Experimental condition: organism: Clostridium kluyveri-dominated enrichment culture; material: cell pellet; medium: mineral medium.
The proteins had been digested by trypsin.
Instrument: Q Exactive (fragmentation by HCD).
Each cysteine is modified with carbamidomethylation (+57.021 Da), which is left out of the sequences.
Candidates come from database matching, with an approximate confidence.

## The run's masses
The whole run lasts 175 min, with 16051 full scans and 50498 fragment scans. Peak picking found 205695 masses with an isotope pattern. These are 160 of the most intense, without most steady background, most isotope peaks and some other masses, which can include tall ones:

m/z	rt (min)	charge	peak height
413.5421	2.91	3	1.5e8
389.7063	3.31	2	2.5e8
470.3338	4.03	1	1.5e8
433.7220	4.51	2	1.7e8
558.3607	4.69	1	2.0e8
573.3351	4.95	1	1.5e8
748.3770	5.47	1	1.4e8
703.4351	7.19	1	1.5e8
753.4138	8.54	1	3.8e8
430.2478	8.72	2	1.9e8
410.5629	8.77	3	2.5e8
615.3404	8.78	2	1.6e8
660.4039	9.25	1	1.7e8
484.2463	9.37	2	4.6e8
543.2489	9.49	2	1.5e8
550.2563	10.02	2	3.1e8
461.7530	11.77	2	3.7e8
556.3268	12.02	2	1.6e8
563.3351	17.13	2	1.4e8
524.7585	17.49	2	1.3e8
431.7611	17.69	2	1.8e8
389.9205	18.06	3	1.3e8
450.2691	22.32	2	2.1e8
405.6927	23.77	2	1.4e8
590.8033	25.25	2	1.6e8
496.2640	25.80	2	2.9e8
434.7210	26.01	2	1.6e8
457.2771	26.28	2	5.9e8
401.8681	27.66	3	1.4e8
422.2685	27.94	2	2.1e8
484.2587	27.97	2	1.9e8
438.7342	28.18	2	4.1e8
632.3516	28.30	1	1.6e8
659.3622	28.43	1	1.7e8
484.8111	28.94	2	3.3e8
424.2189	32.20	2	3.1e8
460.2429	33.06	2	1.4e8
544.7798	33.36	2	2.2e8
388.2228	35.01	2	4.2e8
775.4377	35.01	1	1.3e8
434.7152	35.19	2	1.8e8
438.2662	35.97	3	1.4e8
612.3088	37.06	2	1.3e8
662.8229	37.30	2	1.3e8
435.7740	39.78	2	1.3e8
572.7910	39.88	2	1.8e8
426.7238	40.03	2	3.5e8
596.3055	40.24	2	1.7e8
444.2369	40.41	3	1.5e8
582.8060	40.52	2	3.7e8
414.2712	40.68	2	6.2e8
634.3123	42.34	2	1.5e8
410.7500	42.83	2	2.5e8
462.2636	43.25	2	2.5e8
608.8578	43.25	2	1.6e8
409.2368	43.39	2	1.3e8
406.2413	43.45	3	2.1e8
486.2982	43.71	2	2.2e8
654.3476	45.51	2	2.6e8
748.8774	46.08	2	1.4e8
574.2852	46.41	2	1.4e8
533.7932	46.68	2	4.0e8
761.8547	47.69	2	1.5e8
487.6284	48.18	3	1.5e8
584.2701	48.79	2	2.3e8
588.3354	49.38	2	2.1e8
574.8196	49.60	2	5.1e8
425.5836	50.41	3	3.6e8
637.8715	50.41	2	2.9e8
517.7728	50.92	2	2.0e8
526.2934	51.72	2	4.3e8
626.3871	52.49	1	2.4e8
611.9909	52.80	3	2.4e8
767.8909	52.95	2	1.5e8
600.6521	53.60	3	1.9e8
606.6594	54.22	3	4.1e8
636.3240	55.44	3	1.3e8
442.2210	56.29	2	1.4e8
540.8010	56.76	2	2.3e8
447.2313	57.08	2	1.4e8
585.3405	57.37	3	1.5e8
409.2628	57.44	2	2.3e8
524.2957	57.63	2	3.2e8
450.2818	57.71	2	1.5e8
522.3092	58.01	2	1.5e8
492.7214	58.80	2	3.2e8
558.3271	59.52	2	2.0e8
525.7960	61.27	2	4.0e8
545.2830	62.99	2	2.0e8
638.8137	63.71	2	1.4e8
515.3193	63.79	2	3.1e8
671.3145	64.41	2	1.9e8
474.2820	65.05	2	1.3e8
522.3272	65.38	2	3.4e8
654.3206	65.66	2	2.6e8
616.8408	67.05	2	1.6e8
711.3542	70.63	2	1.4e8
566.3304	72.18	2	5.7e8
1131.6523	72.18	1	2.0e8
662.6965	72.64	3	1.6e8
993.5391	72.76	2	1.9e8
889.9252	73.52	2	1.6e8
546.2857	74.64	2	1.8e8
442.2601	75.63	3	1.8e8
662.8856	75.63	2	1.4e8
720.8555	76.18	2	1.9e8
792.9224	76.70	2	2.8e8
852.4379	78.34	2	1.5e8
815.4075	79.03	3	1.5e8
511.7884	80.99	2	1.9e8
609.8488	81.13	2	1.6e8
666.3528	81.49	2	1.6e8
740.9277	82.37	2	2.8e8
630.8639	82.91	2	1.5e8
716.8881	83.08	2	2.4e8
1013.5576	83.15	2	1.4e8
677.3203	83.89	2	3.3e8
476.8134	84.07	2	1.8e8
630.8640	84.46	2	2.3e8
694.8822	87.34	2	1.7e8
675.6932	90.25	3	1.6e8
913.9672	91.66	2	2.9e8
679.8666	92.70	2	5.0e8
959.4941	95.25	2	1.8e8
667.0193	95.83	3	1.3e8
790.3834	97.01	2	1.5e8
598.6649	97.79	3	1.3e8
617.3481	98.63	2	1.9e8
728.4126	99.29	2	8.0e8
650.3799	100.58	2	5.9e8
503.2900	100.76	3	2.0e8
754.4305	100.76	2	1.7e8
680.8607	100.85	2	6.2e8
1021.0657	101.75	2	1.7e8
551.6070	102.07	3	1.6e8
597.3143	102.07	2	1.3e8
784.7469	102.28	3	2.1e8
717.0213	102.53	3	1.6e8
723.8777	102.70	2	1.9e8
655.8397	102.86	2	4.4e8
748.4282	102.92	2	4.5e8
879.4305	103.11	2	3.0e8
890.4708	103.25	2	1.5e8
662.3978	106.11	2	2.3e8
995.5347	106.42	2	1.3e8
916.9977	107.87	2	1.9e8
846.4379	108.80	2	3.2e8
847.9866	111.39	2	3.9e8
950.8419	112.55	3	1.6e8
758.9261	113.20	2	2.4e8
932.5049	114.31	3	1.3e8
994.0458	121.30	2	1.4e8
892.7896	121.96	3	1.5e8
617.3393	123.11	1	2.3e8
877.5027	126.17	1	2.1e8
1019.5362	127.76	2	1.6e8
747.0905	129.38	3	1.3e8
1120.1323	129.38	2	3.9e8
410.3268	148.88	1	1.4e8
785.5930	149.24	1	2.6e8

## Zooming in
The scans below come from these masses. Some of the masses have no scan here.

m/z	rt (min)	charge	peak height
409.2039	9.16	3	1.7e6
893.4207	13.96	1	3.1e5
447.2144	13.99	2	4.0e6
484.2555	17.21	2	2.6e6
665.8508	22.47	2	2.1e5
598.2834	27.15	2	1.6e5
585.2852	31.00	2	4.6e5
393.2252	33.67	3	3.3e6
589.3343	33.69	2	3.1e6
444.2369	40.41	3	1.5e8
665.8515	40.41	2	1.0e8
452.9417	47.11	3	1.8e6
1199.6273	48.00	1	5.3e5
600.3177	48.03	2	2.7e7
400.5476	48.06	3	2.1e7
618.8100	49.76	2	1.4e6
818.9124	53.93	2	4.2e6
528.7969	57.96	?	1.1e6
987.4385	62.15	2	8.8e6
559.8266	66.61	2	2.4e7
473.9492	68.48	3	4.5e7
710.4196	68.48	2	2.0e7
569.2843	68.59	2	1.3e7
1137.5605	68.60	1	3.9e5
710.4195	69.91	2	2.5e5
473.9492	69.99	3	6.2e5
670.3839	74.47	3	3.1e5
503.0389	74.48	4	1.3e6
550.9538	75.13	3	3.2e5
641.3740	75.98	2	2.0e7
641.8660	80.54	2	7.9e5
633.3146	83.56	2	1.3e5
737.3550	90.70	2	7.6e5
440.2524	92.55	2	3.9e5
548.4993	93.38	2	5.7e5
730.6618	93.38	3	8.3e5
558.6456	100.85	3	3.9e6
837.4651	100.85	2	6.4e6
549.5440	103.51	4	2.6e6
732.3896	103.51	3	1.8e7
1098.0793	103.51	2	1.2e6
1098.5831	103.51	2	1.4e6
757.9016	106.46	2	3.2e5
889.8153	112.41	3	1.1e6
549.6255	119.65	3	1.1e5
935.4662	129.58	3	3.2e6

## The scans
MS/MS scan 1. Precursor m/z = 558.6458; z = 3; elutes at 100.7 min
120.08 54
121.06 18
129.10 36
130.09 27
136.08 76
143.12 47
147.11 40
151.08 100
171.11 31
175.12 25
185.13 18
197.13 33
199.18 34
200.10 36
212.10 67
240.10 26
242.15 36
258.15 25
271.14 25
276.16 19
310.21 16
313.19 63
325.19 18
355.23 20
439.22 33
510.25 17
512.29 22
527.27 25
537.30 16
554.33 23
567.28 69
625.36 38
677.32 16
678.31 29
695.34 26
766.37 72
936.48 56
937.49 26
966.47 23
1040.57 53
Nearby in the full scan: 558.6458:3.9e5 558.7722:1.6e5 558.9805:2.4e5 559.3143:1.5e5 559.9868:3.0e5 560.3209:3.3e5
Interpreted peaks: 147.11 [y1], 276.16 [y2], 439.22 [y3], 510.25 [y4], 567.28 [y5], 695.34 [y6], 766.37 [y7], 936.48 [y9], 171.11 [b2], 355.23 [b4], 554.33 [b6], 625.36 [b7], 129.10 [y1-H2O], 130.09 [y1-NH3], 258.15 [y2-H2O], 677.32 [y6-H2O], 678.31 [y6-NH3], 537.30 [b6-NH3], 143.12 [a2], 185.13 [int IA], 200.10 [int AQ], 242.15 [int GIA], 271.14 [int AAQ], 313.19 [int QAL], 136.08 [immonium Y]
Rank 1: IGIAAQALGIAQGAYEK
Est. probability: 0.98

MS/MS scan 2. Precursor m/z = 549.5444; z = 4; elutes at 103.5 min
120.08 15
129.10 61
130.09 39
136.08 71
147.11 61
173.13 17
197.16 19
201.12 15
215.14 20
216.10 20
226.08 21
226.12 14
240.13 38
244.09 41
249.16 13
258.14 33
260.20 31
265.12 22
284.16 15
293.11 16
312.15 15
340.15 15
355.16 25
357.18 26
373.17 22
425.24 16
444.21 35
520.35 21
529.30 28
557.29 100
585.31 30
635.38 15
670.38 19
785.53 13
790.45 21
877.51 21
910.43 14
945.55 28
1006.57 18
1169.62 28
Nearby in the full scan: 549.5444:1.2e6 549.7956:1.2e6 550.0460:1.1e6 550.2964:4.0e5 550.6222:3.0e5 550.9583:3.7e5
Interpreted peaks: 147.11 [y1], 260.20 [y2], 520.35 [y4], 635.38 [y5], 877.51 [y7], 1169.62 [y9], 585.31 [y9++], 258.14 [b2], 373.17 [b3], 444.21 [b4], 557.29 [b5], 670.38 [b6], 129.10 [y1-H2O], 130.09 [y1-NH3], 240.13 [b2-H2O], 355.16 [b3-H2O], 529.30 [a5], 216.10 [int NE-CO], 226.08 [int NE-H2O], 244.09 [int NE], 265.12 [int YE-CO], 293.11 [int YE], 357.18 [int LNE], 120.08 [immonium F], 136.08 [immonium Y]
Rank 1: KEDALLNEIYENKDFLIK
Est. probability: 0.99

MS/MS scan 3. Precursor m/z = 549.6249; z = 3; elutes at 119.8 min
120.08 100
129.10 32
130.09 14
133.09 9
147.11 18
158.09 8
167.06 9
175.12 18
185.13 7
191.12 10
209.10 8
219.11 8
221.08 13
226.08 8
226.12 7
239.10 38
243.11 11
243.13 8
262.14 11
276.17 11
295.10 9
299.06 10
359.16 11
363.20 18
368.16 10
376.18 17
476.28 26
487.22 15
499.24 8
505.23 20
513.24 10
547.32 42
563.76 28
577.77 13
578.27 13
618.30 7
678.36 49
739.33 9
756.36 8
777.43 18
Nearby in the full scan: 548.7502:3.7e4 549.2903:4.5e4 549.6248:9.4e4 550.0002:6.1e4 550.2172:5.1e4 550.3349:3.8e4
Interpreted peaks: 175.12 [y1], 276.17 [y2], 363.20 [y3], 476.28 [y4], 547.32 [y5], 678.36 [y6], 777.43 [y7], 243.11 [b3], 756.36 [b8], 158.09 [y1-NH3], 226.08 [b3-NH3], 368.16 [b5-NH3], 739.33 [b8-NH3]
Rank 1: AGNAALEEIVMAISTR picked at isotope +1
Est. probability: 0.99

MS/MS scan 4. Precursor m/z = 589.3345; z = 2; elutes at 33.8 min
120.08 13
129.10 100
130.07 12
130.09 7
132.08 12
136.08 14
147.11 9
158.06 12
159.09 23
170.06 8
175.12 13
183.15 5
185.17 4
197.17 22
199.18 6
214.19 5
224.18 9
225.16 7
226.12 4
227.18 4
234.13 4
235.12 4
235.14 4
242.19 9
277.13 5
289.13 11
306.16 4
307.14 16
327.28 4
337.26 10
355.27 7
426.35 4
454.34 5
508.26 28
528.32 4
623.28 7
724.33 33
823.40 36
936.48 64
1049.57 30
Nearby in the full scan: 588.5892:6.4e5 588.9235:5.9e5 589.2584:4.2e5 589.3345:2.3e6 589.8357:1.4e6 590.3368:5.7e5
Interpreted peaks: 175.12 [y1], 306.16 [y2], 508.26 [y4], 623.28 [y5], 724.33 [y6], 823.40 [y7], 936.48 [y8], 1049.57 [y9], 242.19 [b2], 355.27 [b3], 454.34 [b4], 289.13 [y2-NH3], 224.18 [b2-H2O], 225.16 [b2-NH3], 337.26 [b3-H2O], 214.19 [a2], 327.28 [a3], 426.35 [a4], 199.18 [int LL-CO], 227.18 [int LL]
Rank 1: KLLVTDTTMR
Est. probability: 0.99

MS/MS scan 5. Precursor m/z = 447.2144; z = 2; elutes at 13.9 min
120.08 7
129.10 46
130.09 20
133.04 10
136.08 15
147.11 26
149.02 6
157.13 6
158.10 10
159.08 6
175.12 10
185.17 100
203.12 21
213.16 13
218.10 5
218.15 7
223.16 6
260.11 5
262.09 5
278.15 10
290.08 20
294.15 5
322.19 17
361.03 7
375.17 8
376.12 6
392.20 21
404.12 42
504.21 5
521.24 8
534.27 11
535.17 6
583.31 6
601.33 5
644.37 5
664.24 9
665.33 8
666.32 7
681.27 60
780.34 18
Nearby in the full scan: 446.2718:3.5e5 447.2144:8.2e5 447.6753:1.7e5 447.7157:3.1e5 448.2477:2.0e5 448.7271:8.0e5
Interpreted peaks: 147.11 [y1], 278.15 [y2], 392.20 [y3], 521.24 [y4], 681.27 [y5], 780.34 [y6], 213.16 [b2], 129.10 [y1-H2O], 130.09 [y1-NH3], 375.17 [y3-NH3], 504.21 [y4-NH3], 664.24 [y5-NH3], 185.17 [a2], 260.11 [int VC], 262.09 [int CE-CO], 290.08 [int CE], 404.12 [int CEN], 535.17 [int CENM], 133.04 [immonium C(cam)]
Rank 1: LVCENMK
Est. probability: 0.99

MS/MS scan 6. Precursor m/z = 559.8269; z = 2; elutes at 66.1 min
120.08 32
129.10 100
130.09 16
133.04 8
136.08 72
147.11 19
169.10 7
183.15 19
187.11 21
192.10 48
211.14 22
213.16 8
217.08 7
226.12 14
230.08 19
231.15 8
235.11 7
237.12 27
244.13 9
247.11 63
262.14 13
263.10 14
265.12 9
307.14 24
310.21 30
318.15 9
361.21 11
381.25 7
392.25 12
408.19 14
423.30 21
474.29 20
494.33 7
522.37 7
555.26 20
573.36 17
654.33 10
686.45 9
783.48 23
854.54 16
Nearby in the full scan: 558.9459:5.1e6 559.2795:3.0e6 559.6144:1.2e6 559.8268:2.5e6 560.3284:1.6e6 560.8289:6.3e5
Interpreted peaks: 147.11 [y1], 262.14 [y2], 361.21 [y3], 474.29 [y4], 573.36 [y5], 686.45 [y6], 392.25 [y7++], 854.54 [y8], 265.12 [b2], 129.10 [y1-H2O], 130.09 [y1-NH3], 244.13 [y2-H2O], 247.11 [b2-H2O], 318.15 [b3-H2O], 237.12 [a2], 310.21 [int PLV], 381.25 [int APLV], 423.30 [int PLVL], 522.37 [int PLVLV], 136.08 [immonium Y]
Rank 1: YTAPLVLVDK
Est. probability: 0.99

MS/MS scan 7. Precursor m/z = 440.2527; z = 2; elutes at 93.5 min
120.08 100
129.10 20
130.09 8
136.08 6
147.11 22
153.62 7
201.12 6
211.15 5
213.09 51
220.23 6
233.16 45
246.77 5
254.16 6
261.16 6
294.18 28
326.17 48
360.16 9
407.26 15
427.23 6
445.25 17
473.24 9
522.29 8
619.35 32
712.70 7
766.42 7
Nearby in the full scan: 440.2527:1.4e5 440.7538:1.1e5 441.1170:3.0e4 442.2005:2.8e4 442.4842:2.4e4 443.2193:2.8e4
Interpreted peaks: 147.11 [y1], 294.18 [y2], 407.26 [y3], 522.29 [y4], 619.35 [y5], 766.42 [y6], 261.16 [b2], 473.24 [b4], 129.10 [y1-H2O], 130.09 [y1-NH3], 233.16 [a2], 445.25 [a4], 213.09 [int PD], 326.17 [int PDL], 360.16 [int FPD], 120.08 [immonium F]
Rank 1: IFPDLFK
Est. probability: 0.95

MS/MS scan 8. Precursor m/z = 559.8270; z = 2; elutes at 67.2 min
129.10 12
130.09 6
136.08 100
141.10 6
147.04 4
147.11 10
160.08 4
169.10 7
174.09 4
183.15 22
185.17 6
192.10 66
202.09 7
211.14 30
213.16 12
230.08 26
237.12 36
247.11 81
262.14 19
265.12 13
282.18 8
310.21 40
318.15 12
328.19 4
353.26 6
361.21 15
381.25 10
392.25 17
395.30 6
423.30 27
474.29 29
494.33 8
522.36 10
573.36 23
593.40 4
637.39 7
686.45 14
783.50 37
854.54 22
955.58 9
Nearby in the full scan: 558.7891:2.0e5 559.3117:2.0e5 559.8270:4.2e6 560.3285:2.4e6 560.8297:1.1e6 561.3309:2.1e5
Same precursor as scan 6. Recurring here: scan 6's y1, y2, y3, y4, y5, y6, y7++ and y8.
Interpreted peaks: 147.11 [y1], 262.14 [y2], 361.21 [y3], 474.29 [y4], 573.36 [y5], 686.45 [y6], 783.50 [y7], 392.25 [y7++], 854.54 [y8], 955.58 [y9], 265.12 [b2], 129.10 [y1-H2O], 130.09 [y1-NH3], 247.11 [b2-H2O], 318.15 [b3-H2O], 237.12 [a2], 141.10 [int AP-CO], 169.10 [int AP], 183.15 [int PL-CO], 185.17 [int LV-CO], 211.14 [int PL], 213.16 [int LV], 282.18 [int APL], 310.21 [int PLV], 328.19 [int LVD], 381.25 [int APLV], 423.30 [int PLVL], 522.36 [int PLVLV], 637.39 [int PLVLVD], 136.08 [immonium Y]
Rank 1: YTAPLVLVDK
Est. probability: 0.99

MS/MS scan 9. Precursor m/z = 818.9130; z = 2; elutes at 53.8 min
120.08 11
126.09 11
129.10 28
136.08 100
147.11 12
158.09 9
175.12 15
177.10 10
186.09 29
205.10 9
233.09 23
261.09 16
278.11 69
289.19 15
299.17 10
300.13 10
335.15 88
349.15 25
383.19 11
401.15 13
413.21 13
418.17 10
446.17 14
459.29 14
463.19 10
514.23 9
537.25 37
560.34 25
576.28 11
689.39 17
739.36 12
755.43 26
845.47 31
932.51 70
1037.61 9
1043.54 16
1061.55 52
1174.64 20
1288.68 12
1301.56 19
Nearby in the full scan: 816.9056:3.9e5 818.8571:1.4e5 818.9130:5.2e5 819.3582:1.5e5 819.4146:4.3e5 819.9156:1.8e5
Interpreted peaks: 147.11 [y1], 289.19 [y3], 459.29 [y4], 560.34 [y5], 689.39 [y6], 845.47 [y8], 932.51 [y9], 1061.55 [y10], 1174.64 [y11], 1288.68 [y12], 278.11 [b2], 349.15 [b3], 463.19 [b4], 576.28 [b5], 129.10 [y1-H2O], 1043.54 [y10-H2O], 261.09 [b2-NH3], 446.17 [b4-NH3], 158.09 [int NA-CO], 186.09 [int NA], 299.17 [int ANL], 300.13 [int NAN], 136.08 [immonium Y]
Rank 1: YNANLESGVETR[Methyl]AAK
Est. probability: 0.70
Runners-up: YNANLESGVE[Methyl]TRAAK (0.15)
The site of the modification is ambiguous.

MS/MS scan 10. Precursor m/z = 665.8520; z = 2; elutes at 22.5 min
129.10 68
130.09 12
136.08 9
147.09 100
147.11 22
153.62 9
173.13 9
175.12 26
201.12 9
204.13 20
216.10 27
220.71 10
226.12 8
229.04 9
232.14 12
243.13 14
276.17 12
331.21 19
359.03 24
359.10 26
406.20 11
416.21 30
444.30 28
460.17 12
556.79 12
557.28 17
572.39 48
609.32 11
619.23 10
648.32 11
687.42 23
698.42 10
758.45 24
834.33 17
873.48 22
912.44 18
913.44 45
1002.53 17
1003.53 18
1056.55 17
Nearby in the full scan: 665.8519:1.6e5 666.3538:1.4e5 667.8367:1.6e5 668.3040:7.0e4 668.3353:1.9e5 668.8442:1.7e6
Interpreted peaks: 175.12 [y1], 232.14 [y2], 331.21 [y3], 444.30 [y4], 572.39 [y5], 687.42 [y6], 758.45 [y7], 873.48 [y8], 1002.53 [y9], 609.32 [y11++], 201.12 [b2], 556.79 [y10-H2O++], 557.28 [y10-NH3++], 173.13 [a2], 460.17 [int SQED], 1003.53 [y9 isotope]
Rank 1: ISQEDADKIVGR
Est. probability: 0.99

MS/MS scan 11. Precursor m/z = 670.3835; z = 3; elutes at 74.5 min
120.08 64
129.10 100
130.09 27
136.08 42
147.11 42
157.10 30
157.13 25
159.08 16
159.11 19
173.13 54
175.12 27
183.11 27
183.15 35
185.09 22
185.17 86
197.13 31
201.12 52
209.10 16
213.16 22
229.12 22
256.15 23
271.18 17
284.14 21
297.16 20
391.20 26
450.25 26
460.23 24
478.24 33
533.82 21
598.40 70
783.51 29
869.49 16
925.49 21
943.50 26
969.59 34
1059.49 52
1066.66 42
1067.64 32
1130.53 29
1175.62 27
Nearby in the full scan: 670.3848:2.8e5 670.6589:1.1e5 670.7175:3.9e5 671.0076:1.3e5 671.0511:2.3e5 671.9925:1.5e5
Interpreted peaks: 147.11 [y1], 159.11 [y3++], 598.40 [y6], 783.51 [y8], 969.59 [y9], 1066.66 [y10], 533.82 [y10++], 185.09 [b2], 478.24 [b5], 943.50 [b10], 129.10 [y1-H2O], 130.09 [y1-NH3], 460.23 [b5-H2O], 925.49 [b10-H2O], 157.10 [a2], 450.25 [a5]
Rank 1: SPVGHPGPLTPWGKPALGLK
Est. probability: 0.90

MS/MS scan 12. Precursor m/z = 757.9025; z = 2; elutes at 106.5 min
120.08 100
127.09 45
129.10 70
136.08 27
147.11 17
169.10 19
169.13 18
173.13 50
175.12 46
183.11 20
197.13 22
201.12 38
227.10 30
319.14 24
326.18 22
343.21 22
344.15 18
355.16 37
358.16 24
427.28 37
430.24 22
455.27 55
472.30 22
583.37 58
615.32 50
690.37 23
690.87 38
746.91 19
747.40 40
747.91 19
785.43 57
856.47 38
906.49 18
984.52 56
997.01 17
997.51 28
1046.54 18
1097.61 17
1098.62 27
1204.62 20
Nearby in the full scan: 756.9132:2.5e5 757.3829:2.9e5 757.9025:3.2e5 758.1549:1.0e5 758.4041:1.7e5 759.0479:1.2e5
Interpreted peaks: 175.12 [y1], 343.21 [y3], 430.24 [y4], 615.32 [y6], 785.43 [y8], 856.47 [y9], 984.52 [y10], 1097.61 [y11], 319.14 [b3], 326.18 [y3-NH3], 120.08 [immonium F]
Rank 1: FGNVIQAGLGQSPAR
Est. probability: 0.99

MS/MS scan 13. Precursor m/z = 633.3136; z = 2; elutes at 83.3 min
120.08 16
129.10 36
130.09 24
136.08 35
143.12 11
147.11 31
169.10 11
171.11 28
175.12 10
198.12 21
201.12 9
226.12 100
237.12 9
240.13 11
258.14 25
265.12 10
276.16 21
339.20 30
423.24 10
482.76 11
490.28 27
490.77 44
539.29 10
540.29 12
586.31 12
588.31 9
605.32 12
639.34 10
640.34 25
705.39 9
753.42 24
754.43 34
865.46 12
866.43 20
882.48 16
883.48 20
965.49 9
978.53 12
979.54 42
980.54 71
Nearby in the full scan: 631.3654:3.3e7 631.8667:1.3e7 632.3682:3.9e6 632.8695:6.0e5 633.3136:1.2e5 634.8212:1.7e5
Interpreted peaks: 175.12 [y1], 605.32 [y5], 866.43 [y8], 965.49 [y9], 120.08 [immonium F]
Rank 1: MPAVGFGMGIER picked at isotope +1
Est. probability: 0.60

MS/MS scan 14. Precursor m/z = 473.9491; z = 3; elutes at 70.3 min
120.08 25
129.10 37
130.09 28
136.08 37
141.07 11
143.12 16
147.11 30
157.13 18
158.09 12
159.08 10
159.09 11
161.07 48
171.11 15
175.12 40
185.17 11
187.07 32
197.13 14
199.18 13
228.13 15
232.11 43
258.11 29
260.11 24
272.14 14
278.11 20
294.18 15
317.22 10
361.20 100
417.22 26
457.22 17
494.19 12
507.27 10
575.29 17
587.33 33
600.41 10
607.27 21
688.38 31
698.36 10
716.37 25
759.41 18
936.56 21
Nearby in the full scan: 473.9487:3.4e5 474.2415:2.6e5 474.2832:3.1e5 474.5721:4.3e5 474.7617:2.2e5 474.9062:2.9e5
Interpreted peaks: 147.11 [y1], 317.22 [y3], 600.41 [y6], 936.56 [y10], 171.11 [b2], 129.10 [y1-H2O], 130.09 [y1-NH3], 143.12 [a2]
Rank 1: IGEAIGAAHAVIGLK
Est. probability: 0.90

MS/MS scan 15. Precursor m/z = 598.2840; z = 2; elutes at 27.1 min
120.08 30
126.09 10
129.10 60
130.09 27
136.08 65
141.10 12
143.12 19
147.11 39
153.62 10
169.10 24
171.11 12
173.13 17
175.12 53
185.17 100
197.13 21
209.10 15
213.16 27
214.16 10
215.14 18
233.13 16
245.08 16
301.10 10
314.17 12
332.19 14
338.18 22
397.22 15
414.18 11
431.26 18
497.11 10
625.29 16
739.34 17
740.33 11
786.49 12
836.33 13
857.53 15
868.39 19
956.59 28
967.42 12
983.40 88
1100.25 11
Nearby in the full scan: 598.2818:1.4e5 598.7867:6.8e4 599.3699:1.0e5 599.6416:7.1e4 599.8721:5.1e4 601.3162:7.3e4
Interpreted peaks: 175.12 [y1], 338.18 [y2], 625.29 [y5], 739.34 [y6], 868.39 [y7], 983.40 [y8], 213.16 [b2], 185.17 [a2], 245.08 [int DE], 136.08 [immonium Y]
Rank 1: LVDENTGEYR
Est. probability: 0.99

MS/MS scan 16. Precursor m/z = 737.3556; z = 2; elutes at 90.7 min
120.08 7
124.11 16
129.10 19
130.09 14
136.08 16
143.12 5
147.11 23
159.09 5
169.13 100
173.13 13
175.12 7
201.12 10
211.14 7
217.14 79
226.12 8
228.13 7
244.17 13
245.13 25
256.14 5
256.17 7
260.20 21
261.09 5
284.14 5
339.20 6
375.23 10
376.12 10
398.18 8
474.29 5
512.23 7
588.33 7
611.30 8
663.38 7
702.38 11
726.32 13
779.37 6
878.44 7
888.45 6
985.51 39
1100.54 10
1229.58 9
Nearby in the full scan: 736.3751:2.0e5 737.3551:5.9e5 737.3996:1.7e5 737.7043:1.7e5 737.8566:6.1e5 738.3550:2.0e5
Interpreted peaks: 147.11 [y1], 260.20 [y2], 375.23 [y3], 474.29 [y4], 588.33 [y5], 702.38 [y6], 888.45 [y7], 985.51 [y8], 1100.54 [y9], 1229.58 [y10], 245.13 [b2], 129.10 [y1-H2O], 130.09 [y1-NH3], 217.14 [a2], 256.14 [int PW-CO], 261.09 [int ME], 284.14 [int PW], 376.12 [int MED], 398.18 [int PWN], 512.23 [int PWNN], 611.30 [int PWNNV], 726.32 [int PWNNVD], 159.09 [immonium W]
Rank 1: LMEDPWNNVDIK
Est. probability: 0.99

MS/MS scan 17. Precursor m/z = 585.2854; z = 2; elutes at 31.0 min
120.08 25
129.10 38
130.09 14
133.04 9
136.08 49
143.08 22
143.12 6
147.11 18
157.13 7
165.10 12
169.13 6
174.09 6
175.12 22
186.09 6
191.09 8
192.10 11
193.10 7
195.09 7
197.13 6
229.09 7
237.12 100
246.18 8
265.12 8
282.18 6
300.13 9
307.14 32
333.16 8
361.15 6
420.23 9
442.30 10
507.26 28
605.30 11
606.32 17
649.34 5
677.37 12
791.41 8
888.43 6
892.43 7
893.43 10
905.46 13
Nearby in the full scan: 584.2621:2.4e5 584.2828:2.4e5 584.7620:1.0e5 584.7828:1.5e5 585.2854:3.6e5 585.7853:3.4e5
Interpreted peaks: 147.11 [y1], 307.14 [y2], 420.23 [y3], 507.26 [y4], 606.32 [y5], 677.37 [y6], 791.41 [y7], 905.46 [y8], 265.12 [b2], 129.10 [y1-H2O], 130.09 [y1-NH3], 888.43 [y8-NH3], 361.15 [b3-H2O], 237.12 [a2], 186.09 [int NA], 229.09 [int NN], 300.13 [int NNA], 133.04 [immonium C(cam)], 136.08 [immonium Y]
Rank 1: TYNNAVSLCK
Est. probability: 0.99

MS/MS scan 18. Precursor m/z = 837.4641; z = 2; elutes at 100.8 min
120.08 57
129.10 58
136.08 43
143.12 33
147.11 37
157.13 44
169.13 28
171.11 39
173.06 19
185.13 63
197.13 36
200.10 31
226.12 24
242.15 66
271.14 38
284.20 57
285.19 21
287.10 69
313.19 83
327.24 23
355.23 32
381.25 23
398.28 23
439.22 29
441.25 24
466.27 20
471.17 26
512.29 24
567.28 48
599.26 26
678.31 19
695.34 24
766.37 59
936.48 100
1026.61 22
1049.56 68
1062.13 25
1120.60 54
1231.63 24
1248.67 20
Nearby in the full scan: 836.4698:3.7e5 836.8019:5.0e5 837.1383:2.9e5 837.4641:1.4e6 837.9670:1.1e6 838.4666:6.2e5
The same neutral mass as scan 1, at another charge and at about the same time. The peaks in common include scan 1's b2, b4, y1, y3, y5, y6, y7 and y9.
Interpreted peaks: 147.11 [y1], 439.22 [y3], 567.28 [y5], 695.34 [y6], 766.37 [y7], 936.48 [y9], 1049.56 [y10], 1120.60 [y11], 1248.67 [y12], 171.11 [b2], 284.20 [b3], 355.23 [b4], 129.10 [y1-H2O], 678.31 [y6-NH3], 1231.63 [y12-NH3], 143.12 [a2], 327.24 [a4], 157.13 [int IA-CO], 185.13 [int IA], 200.10 [int AQ], 242.15 [int GIA], 271.14 [int AAQ], 313.19 [int QAL], 136.08 [immonium Y]
Rank 1: IGIAAQALGIAQGAYEK
Est. probability: 0.99

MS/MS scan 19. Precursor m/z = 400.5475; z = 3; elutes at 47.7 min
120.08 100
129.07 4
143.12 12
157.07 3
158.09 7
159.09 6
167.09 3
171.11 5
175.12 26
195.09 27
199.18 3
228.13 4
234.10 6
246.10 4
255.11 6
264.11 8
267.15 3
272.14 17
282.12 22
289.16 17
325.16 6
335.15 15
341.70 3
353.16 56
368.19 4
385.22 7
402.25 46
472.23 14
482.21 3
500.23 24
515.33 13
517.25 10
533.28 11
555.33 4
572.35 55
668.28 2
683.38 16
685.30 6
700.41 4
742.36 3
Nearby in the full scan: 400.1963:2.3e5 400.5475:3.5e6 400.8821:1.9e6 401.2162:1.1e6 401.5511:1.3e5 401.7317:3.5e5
Interpreted peaks: 175.12 [y1], 289.16 [y2], 402.25 [y3], 515.33 [y4], 572.35 [y5], 700.41 [y6], 195.09 [b2], 282.12 [b3], 353.16 [b4], 500.23 [b5], 685.30 [b7], 158.09 [y1-NH3], 272.14 [y2-NH3], 385.22 [y3-NH3], 555.33 [y5-NH3], 683.38 [y6-NH3], 264.11 [b3-H2O], 335.15 [b4-H2O], 482.21 [b5-H2O], 668.28 [b7-NH3], 167.09 [a2], 325.16 [a4], 472.23 [a5], 143.12 [int GL-CO], 171.11 [int GL], 228.13 [int LN], 120.08 [immonium F]
Rank 1: HGSAFQGLLNR
Est. probability: 0.99

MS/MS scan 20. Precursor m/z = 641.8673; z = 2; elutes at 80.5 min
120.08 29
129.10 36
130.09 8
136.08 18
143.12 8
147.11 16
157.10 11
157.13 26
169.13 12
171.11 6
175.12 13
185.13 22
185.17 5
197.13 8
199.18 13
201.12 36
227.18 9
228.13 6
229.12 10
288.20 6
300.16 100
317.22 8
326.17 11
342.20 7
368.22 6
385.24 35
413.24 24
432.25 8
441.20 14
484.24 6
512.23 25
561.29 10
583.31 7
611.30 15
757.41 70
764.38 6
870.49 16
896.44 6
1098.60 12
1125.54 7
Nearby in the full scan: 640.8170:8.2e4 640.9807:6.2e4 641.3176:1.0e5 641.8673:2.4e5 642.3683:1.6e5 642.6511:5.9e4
Interpreted peaks: 147.11 [y1], 317.22 [y3], 432.25 [y4], 561.29 [y5], 757.41 [y7], 870.49 [y8], 1098.60 [y10], 185.13 [b2], 300.16 [b3], 413.24 [b4], 129.10 [y1-H2O], 130.09 [y1-NH3], 157.13 [a2], 385.24 [a4], 143.12 [int AV-CO], 169.13 [int PV-CO], 171.11 [int AV], 197.13 [int PV], 199.18 [int II-CO], 201.12 [int N[Deamidated]I-CO], 227.18 [int II], 229.12 [int N[Deamidated]I], 326.17 [int PVE], 342.20 [int N[Deamidated]II], 441.20 [int PVED], 512.23 [int PVEDA], 611.30 [int PVEDAV]
Rank 1: LAN[Deamidated]IIPVEDAVK
Est. probability: 0.99

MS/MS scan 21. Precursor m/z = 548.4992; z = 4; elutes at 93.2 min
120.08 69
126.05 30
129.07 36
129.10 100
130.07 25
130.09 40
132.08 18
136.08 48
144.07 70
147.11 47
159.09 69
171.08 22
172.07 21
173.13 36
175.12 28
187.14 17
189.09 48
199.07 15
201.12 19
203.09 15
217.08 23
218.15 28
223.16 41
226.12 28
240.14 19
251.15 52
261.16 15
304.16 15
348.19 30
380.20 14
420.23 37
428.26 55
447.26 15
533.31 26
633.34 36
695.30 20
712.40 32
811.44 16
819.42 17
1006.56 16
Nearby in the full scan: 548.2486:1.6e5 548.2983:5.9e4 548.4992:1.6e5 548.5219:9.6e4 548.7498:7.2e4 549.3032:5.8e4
Interpreted peaks: 147.11 [y1], 261.16 [y2], 348.19 [y3], 447.26 [y4], 633.34 [y5], 819.42 [y6], 217.08 [b2], 129.10 [y1-H2O], 130.09 [y1-NH3], 199.07 [b2-H2O], 189.09 [a2], 380.20 [int EHL], 136.08 [immonium Y], 159.09 [immonium W]
Rank 1: DTTDYEHLQHMWWVSNK picked at isotope +1
Est. probability: 0.90

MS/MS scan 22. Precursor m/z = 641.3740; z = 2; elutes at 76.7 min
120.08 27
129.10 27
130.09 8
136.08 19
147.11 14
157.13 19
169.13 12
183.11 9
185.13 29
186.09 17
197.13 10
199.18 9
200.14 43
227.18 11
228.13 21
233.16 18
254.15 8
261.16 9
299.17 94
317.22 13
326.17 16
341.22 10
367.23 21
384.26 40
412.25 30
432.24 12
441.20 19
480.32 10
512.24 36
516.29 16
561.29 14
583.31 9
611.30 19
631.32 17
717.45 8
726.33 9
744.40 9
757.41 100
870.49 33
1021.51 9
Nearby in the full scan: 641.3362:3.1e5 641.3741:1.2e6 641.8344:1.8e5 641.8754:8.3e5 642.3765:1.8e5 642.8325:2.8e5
Against scan 20, this peptide measures about 0.99 Da lighter. Recurring here: that scan's b2, y1, y3, y4, y5, y7 and y8. Moved by the same mass: that scan's b3 to 299.17, b4 to 412.25.
Interpreted peaks: 147.11 [y1], 317.22 [y3], 432.24 [y4], 561.29 [y5], 757.41 [y7], 870.49 [y8], 185.13 [b2], 299.17 [b3], 412.25 [b4], 129.10 [y1-H2O], 130.09 [y1-NH3], 157.13 [a2], 384.26 [a4], 169.13 [int PV-CO], 186.09 [int AN], 197.13 [int PV], 199.18 [int II-CO], 200.14 [int NI-CO], 227.18 [int II], 228.13 [int NI], 326.17 [int PVE], 341.22 [int NII], 441.20 [int PVED], 512.24 [int PVEDA], 611.30 [int PVEDAV]
Rank 1: LANIIPVEDAVK
Est. probability: 0.99

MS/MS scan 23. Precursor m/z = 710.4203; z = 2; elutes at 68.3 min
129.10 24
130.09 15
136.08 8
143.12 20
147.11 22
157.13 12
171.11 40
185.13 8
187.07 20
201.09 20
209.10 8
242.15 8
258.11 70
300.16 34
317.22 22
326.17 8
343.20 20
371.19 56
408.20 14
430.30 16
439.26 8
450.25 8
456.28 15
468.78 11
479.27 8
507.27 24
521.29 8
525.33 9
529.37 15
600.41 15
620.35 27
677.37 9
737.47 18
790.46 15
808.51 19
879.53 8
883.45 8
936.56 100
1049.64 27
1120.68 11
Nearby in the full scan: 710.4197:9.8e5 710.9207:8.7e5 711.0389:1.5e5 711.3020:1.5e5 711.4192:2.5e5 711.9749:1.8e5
Same neutral mass as scan 14, in a different charge state, but 2 min earlier. The peaks in common include scan 14's b2, y1, y3, y6 and y10.
Interpreted peaks: 147.11 [y1], 317.22 [y3], 430.30 [y4], 529.37 [y5], 600.41 [y6], 737.47 [y7], 808.51 [y8], 879.53 [y9], 936.56 [y10], 468.78 [y10++], 1049.64 [y11], 525.33 [y11++], 1120.68 [y12], 171.11 [b2], 300.16 [b3], 371.19 [b4], 129.10 [y1-H2O], 130.09 [y1-NH3], 143.12 [a2], 343.20 [a4], 157.13 [int AI-CO], 185.13 [int AI], 187.07 [int GE], 201.09 [int EA], 209.10 [int AH], 242.15 [int AIG], 258.11 [int GEA]
Rank 1: IGEAIGAAHAVIGLK
Est. probability: 0.99

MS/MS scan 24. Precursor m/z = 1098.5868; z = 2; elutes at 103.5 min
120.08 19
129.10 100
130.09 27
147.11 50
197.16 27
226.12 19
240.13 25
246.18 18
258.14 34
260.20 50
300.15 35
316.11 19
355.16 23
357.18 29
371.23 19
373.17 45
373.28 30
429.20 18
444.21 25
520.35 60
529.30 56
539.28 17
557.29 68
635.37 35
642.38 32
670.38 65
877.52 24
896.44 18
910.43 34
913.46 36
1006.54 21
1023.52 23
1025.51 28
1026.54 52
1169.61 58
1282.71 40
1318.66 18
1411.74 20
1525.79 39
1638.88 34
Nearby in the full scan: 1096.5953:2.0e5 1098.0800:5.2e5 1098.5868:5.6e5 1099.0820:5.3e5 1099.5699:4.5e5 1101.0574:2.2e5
Interpreted peaks: 147.11 [y1], 260.20 [y2], 373.28 [y3], 520.35 [y4], 635.37 [y5], 877.52 [y7], 1006.54 [y8], 1169.61 [y9], 1282.71 [y10], 1411.74 [y11], 1525.79 [y12], 1638.88 [y13], 258.14 [b2], 373.17 [b3], 444.21 [b4], 557.29 [b5], 670.38 [b6], 913.46 [b8], 1026.54 [b9], 1318.66 [b11], 129.10 [y1-H2O], 130.09 [y1-NH3], 1025.51 [y17-NH3++], 240.13 [b2-H2O], 355.16 [b3-H2O], 539.28 [b5-H2O], 896.44 [b8-NH3], 529.30 [a5], 642.38 [a6], 300.15 [int DAL], 316.11 [int EDA], 357.18 [int LNE], 429.20 [int EDAL], 120.08 [immonium F]
Rank 1: KEDALLNEIYENKDFLIK picked at isotope +1
Est. probability: 0.99

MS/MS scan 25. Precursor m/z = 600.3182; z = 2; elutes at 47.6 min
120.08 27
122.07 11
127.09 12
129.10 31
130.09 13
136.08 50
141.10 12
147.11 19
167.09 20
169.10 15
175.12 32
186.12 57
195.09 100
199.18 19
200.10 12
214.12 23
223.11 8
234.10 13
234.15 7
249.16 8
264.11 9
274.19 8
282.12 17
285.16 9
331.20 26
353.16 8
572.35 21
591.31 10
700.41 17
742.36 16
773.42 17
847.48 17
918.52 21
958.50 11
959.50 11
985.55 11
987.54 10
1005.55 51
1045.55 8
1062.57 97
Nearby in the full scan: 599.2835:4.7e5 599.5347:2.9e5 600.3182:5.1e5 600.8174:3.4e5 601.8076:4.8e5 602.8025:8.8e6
The same neutral mass as scan 19, in a different charge state and at about the same time. The peaks in common include scan 19's b2, b3, b4, y1, y5 and y6.
Interpreted peaks: 175.12 [y1], 572.35 [y5], 700.41 [y6], 847.48 [y7], 918.52 [y8], 1005.55 [y9], 1062.57 [y10], 195.09 [b2], 282.12 [b3], 353.16 [b4], 987.54 [y9-H2O], 1045.55 [y10-NH3], 264.11 [b3-H2O], 167.09 [a2], 591.31 [parent-H2O++], 120.08 [immonium F]
Rank 1: HGSAFQGLLNR
Est. probability: 0.99

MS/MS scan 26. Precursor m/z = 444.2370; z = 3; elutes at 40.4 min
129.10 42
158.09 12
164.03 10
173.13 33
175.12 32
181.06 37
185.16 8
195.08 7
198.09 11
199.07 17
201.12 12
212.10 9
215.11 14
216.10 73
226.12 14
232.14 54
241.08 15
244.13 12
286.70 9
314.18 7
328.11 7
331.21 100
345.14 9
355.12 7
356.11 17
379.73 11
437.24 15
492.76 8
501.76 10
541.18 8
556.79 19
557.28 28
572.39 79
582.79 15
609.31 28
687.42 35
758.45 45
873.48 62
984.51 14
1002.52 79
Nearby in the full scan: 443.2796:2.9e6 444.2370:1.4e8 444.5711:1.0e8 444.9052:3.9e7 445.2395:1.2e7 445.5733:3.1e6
The same neutral mass as scan 10, in a different charge state, but 18 min later. The peaks in common include scan 10's y2, y3, y5, y6, y7, y8, y9 and y11++.
Interpreted peaks: 175.12 [y1], 232.14 [y2], 331.21 [y3], 572.39 [y5], 286.70 [y5++], 687.42 [y6], 758.45 [y7], 379.73 [y7++], 873.48 [y8], 437.24 [y8++], 1002.52 [y9], 501.76 [y9++], 609.31 [y11++], 201.12 [b2], 158.09 [y1-NH3], 215.11 [y2-NH3], 314.18 [y3-NH3], 984.51 [y9-H2O], 492.76 [y9-H2O++], 556.79 [y10-H2O++], 557.28 [y10-NH3++], 173.13 [a2], 198.09 [int SQ-H2O], 216.10 [int SQ], 244.13 [int DK], 345.14 [int SQE]
Rank 1: ISQEDADKIVGR
Est. probability: 0.99

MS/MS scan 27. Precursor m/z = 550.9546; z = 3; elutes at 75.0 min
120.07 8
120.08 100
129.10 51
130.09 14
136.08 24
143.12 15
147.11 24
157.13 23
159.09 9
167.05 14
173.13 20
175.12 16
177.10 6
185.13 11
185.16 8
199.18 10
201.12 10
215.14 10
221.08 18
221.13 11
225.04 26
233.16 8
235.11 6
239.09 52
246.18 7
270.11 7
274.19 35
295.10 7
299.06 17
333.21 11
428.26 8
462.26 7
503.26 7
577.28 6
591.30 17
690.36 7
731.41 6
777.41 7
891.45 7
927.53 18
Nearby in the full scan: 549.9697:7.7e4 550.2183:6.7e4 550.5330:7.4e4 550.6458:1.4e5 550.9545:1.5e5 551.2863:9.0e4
Interpreted peaks: 147.11 [y1], 246.18 [y2], 333.21 [y3], 462.26 [y4], 591.30 [y5], 690.36 [y6], 777.41 [y7], 891.45 [y8], 428.26 [b3], 129.10 [y1-H2O], 130.09 [y1-NH3], 120.08 [immonium F], 159.09 [immonium W]
Rank 1: KWLQGFNSVEESVK
Est. probability: 0.99

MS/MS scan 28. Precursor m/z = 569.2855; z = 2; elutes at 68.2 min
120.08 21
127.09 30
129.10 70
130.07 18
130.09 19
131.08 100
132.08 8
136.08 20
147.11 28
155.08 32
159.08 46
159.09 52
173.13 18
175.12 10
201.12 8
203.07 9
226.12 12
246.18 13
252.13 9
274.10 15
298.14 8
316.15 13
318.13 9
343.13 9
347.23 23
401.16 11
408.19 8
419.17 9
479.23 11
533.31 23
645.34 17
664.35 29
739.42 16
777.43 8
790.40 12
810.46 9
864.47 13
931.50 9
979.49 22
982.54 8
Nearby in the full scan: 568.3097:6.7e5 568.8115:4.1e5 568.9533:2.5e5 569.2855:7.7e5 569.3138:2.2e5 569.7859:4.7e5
Interpreted peaks: 147.11 [y1], 246.18 [y2], 347.23 [y3], 533.31 [y4], 664.35 [y5], 777.43 [y6], 864.47 [y7], 979.49 [y8], 159.08 [b2], 274.10 [b3], 129.10 [y1-H2O], 130.09 [y1-NH3], 343.13 [b4-H2O], 131.08 [a2], 173.13 [int SI-CO], 201.12 [int SI], 203.07 [int DS], 298.14 [int DSI-H2O], 316.15 [int DSI], 318.13 [int MW], 401.16 [int MWT-H2O], 419.17 [int MWT], 159.09 [immonium W]
Rank 1: SADSIMWTVK
Est. probability: 0.99

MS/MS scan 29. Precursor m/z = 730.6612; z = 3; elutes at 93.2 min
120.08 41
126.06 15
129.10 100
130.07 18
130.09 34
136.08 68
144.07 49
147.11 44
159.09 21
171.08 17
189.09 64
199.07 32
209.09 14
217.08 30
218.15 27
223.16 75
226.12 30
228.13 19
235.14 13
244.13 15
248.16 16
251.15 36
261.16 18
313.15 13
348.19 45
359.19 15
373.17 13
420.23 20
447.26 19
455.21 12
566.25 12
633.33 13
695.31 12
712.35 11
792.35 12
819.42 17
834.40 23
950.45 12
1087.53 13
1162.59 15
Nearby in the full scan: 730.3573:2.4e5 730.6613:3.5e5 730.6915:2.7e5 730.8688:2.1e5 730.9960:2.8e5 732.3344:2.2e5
Interpreted peaks: 147.11 [y1], 261.16 [y2], 348.19 [y3], 447.26 [y4], 633.33 [y5], 819.42 [y6], 950.45 [y7], 1087.53 [y8], 217.08 [b2], 129.10 [y1-H2O], 130.09 [y1-NH3], 244.13 [y2-NH3], 199.07 [b2-H2O], 189.09 [a2], 223.16 [int HL-CO], 251.15 [int HL], 373.17 [int WW], 136.08 [immonium Y], 159.09 [immonium W]
Rank 1: DTTDYEHLQHMWWVSNK
Est. probability: 0.99

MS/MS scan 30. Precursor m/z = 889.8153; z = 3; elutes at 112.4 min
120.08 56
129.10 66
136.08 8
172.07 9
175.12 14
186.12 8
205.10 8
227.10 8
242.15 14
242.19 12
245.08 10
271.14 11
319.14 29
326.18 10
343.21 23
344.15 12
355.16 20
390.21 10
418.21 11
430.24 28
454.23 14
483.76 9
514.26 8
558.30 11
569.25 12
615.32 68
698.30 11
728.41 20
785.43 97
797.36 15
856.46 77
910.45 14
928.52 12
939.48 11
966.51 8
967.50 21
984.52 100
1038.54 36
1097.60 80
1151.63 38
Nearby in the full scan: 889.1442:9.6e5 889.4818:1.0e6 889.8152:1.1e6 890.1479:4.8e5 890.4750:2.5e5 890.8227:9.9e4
Interpreted peaks: 175.12 [y1], 242.19 [b2], 939.48 [b8], 1038.54 [b9], 1151.63 [b10], 271.14 [int GNV], 319.14 [int FGN], 344.15 [int VDE], 355.16 [int PEQ], 418.21 [int FGNV], 454.23 [int PEQV], 569.25 [int PEQVD], 698.30 [int PEQVDE], 120.08 [immonium F]
Rank 1: IKPEQVDEVIFGNVIQAGVGQSLAR
Est. probability: 0.55
Runners-up: MIARDIPPSAISLQTALMQRMPAR (0.10)
Different peptides fit this precursor.

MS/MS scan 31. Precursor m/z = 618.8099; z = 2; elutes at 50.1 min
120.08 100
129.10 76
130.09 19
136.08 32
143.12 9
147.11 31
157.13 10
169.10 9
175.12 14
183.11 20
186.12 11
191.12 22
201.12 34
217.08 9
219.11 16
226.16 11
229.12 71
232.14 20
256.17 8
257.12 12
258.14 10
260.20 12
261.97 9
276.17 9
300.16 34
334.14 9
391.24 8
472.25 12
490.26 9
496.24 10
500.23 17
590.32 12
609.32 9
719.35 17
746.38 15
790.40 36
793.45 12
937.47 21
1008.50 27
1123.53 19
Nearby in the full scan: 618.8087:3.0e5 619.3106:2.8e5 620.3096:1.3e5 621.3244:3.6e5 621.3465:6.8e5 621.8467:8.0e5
Interpreted peaks: 147.11 [y1], 260.20 [y2], 590.32 [y5], 719.35 [y6], 790.40 [y7], 937.47 [y8], 1008.50 [y9], 1123.53 [y10], 229.12 [b2], 300.16 [b3], 129.10 [y1-H2O], 130.09 [y1-NH3], 496.24 [y9-NH3++], 201.12 [a2], 191.12 [int AF-CO], 217.08 [int SE], 219.11 [int AF], 334.14 [int DAF], 120.08 [immonium F]
Rank 1: IDAFAENSEIK
Est. probability: 0.99

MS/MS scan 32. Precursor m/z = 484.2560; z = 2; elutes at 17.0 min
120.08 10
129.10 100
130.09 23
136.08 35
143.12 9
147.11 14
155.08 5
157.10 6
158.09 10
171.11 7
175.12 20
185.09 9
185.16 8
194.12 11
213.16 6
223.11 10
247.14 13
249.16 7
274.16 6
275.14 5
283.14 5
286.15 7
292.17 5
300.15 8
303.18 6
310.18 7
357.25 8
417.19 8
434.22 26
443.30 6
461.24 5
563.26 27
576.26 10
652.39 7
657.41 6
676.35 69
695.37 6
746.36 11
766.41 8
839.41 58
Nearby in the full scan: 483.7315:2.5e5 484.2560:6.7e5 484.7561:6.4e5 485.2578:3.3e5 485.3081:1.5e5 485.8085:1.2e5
Interpreted peaks: 175.12 [y1], 303.18 [y3], 434.22 [y4], 563.26 [y5], 676.35 [y6], 839.41 [y7], 292.17 [b2], 158.09 [y1-NH3], 286.15 [y3-NH3], 417.19 [y4-NH3], 274.16 [b2-H2O], 275.14 [b2-NH3], 136.08 [immonium Y]
Rank 1: KYIEMGAR
Est. probability: 0.99

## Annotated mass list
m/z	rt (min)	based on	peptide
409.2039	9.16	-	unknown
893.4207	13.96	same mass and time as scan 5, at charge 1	LVCENMK
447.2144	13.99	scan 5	LVCENMK
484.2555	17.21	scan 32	KYIEMGAR
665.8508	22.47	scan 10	ISQEDADKIVGR
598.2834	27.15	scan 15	LVDENTGEYR
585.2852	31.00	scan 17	TYNNAVSLCK
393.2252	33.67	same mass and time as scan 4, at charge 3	KLLVTDTTMR
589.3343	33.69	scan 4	KLLVTDTTMR
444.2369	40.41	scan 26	ISQEDADKIVGR
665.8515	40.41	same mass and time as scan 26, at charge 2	ISQEDADKIVGR
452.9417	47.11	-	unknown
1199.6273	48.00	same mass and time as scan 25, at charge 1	HGSAFQGLLNR
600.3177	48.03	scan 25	HGSAFQGLLNR
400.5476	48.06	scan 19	HGSAFQGLLNR
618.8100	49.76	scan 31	IDAFAENSEIK
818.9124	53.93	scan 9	YNANLESGVETR[Methyl]AAK (site uncertain)
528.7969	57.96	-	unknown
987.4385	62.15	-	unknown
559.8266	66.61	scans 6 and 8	YTAPLVLVDK
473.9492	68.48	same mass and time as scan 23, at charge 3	IGEAIGAAHAVIGLK
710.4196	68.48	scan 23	IGEAIGAAHAVIGLK
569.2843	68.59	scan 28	SADSIMWTVK
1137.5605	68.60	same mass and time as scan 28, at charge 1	SADSIMWTVK
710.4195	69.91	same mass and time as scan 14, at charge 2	IGEAIGAAHAVIGLK
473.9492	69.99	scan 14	IGEAIGAAHAVIGLK
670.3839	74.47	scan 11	SPVGHPGPLTPWGKPALGLK
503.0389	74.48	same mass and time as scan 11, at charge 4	SPVGHPGPLTPWGKPALGLK
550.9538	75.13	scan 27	KWLQGFNSVEESVK
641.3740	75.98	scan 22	LANIIPVEDAVK
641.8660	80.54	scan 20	LAN[Deamidated]IIPVEDAVK
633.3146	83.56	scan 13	MPAVGFGMGIER picked at isotope +1 (uncertain)
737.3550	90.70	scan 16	LMEDPWNNVDIK
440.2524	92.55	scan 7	IFPDLFK
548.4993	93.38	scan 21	DTTDYEHLQHMWWVSNK picked at isotope +1
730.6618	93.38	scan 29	DTTDYEHLQHMWWVSNK
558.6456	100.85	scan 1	IGIAAQALGIAQGAYEK
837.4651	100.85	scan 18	IGIAAQALGIAQGAYEK
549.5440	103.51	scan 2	KEDALLNEIYENKDFLIK
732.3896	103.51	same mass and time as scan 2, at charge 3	KEDALLNEIYENKDFLIK
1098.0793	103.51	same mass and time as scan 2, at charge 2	KEDALLNEIYENKDFLIK
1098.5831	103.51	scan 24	KEDALLNEIYENKDFLIK picked at isotope +1
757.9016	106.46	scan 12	FGNVIQAGLGQSPAR
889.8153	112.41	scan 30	IKPEQVDEVIFGNVIQAGVGQSLAR (uncertain)
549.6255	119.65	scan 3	AGNAALEEIVMAISTR picked at isotope +1
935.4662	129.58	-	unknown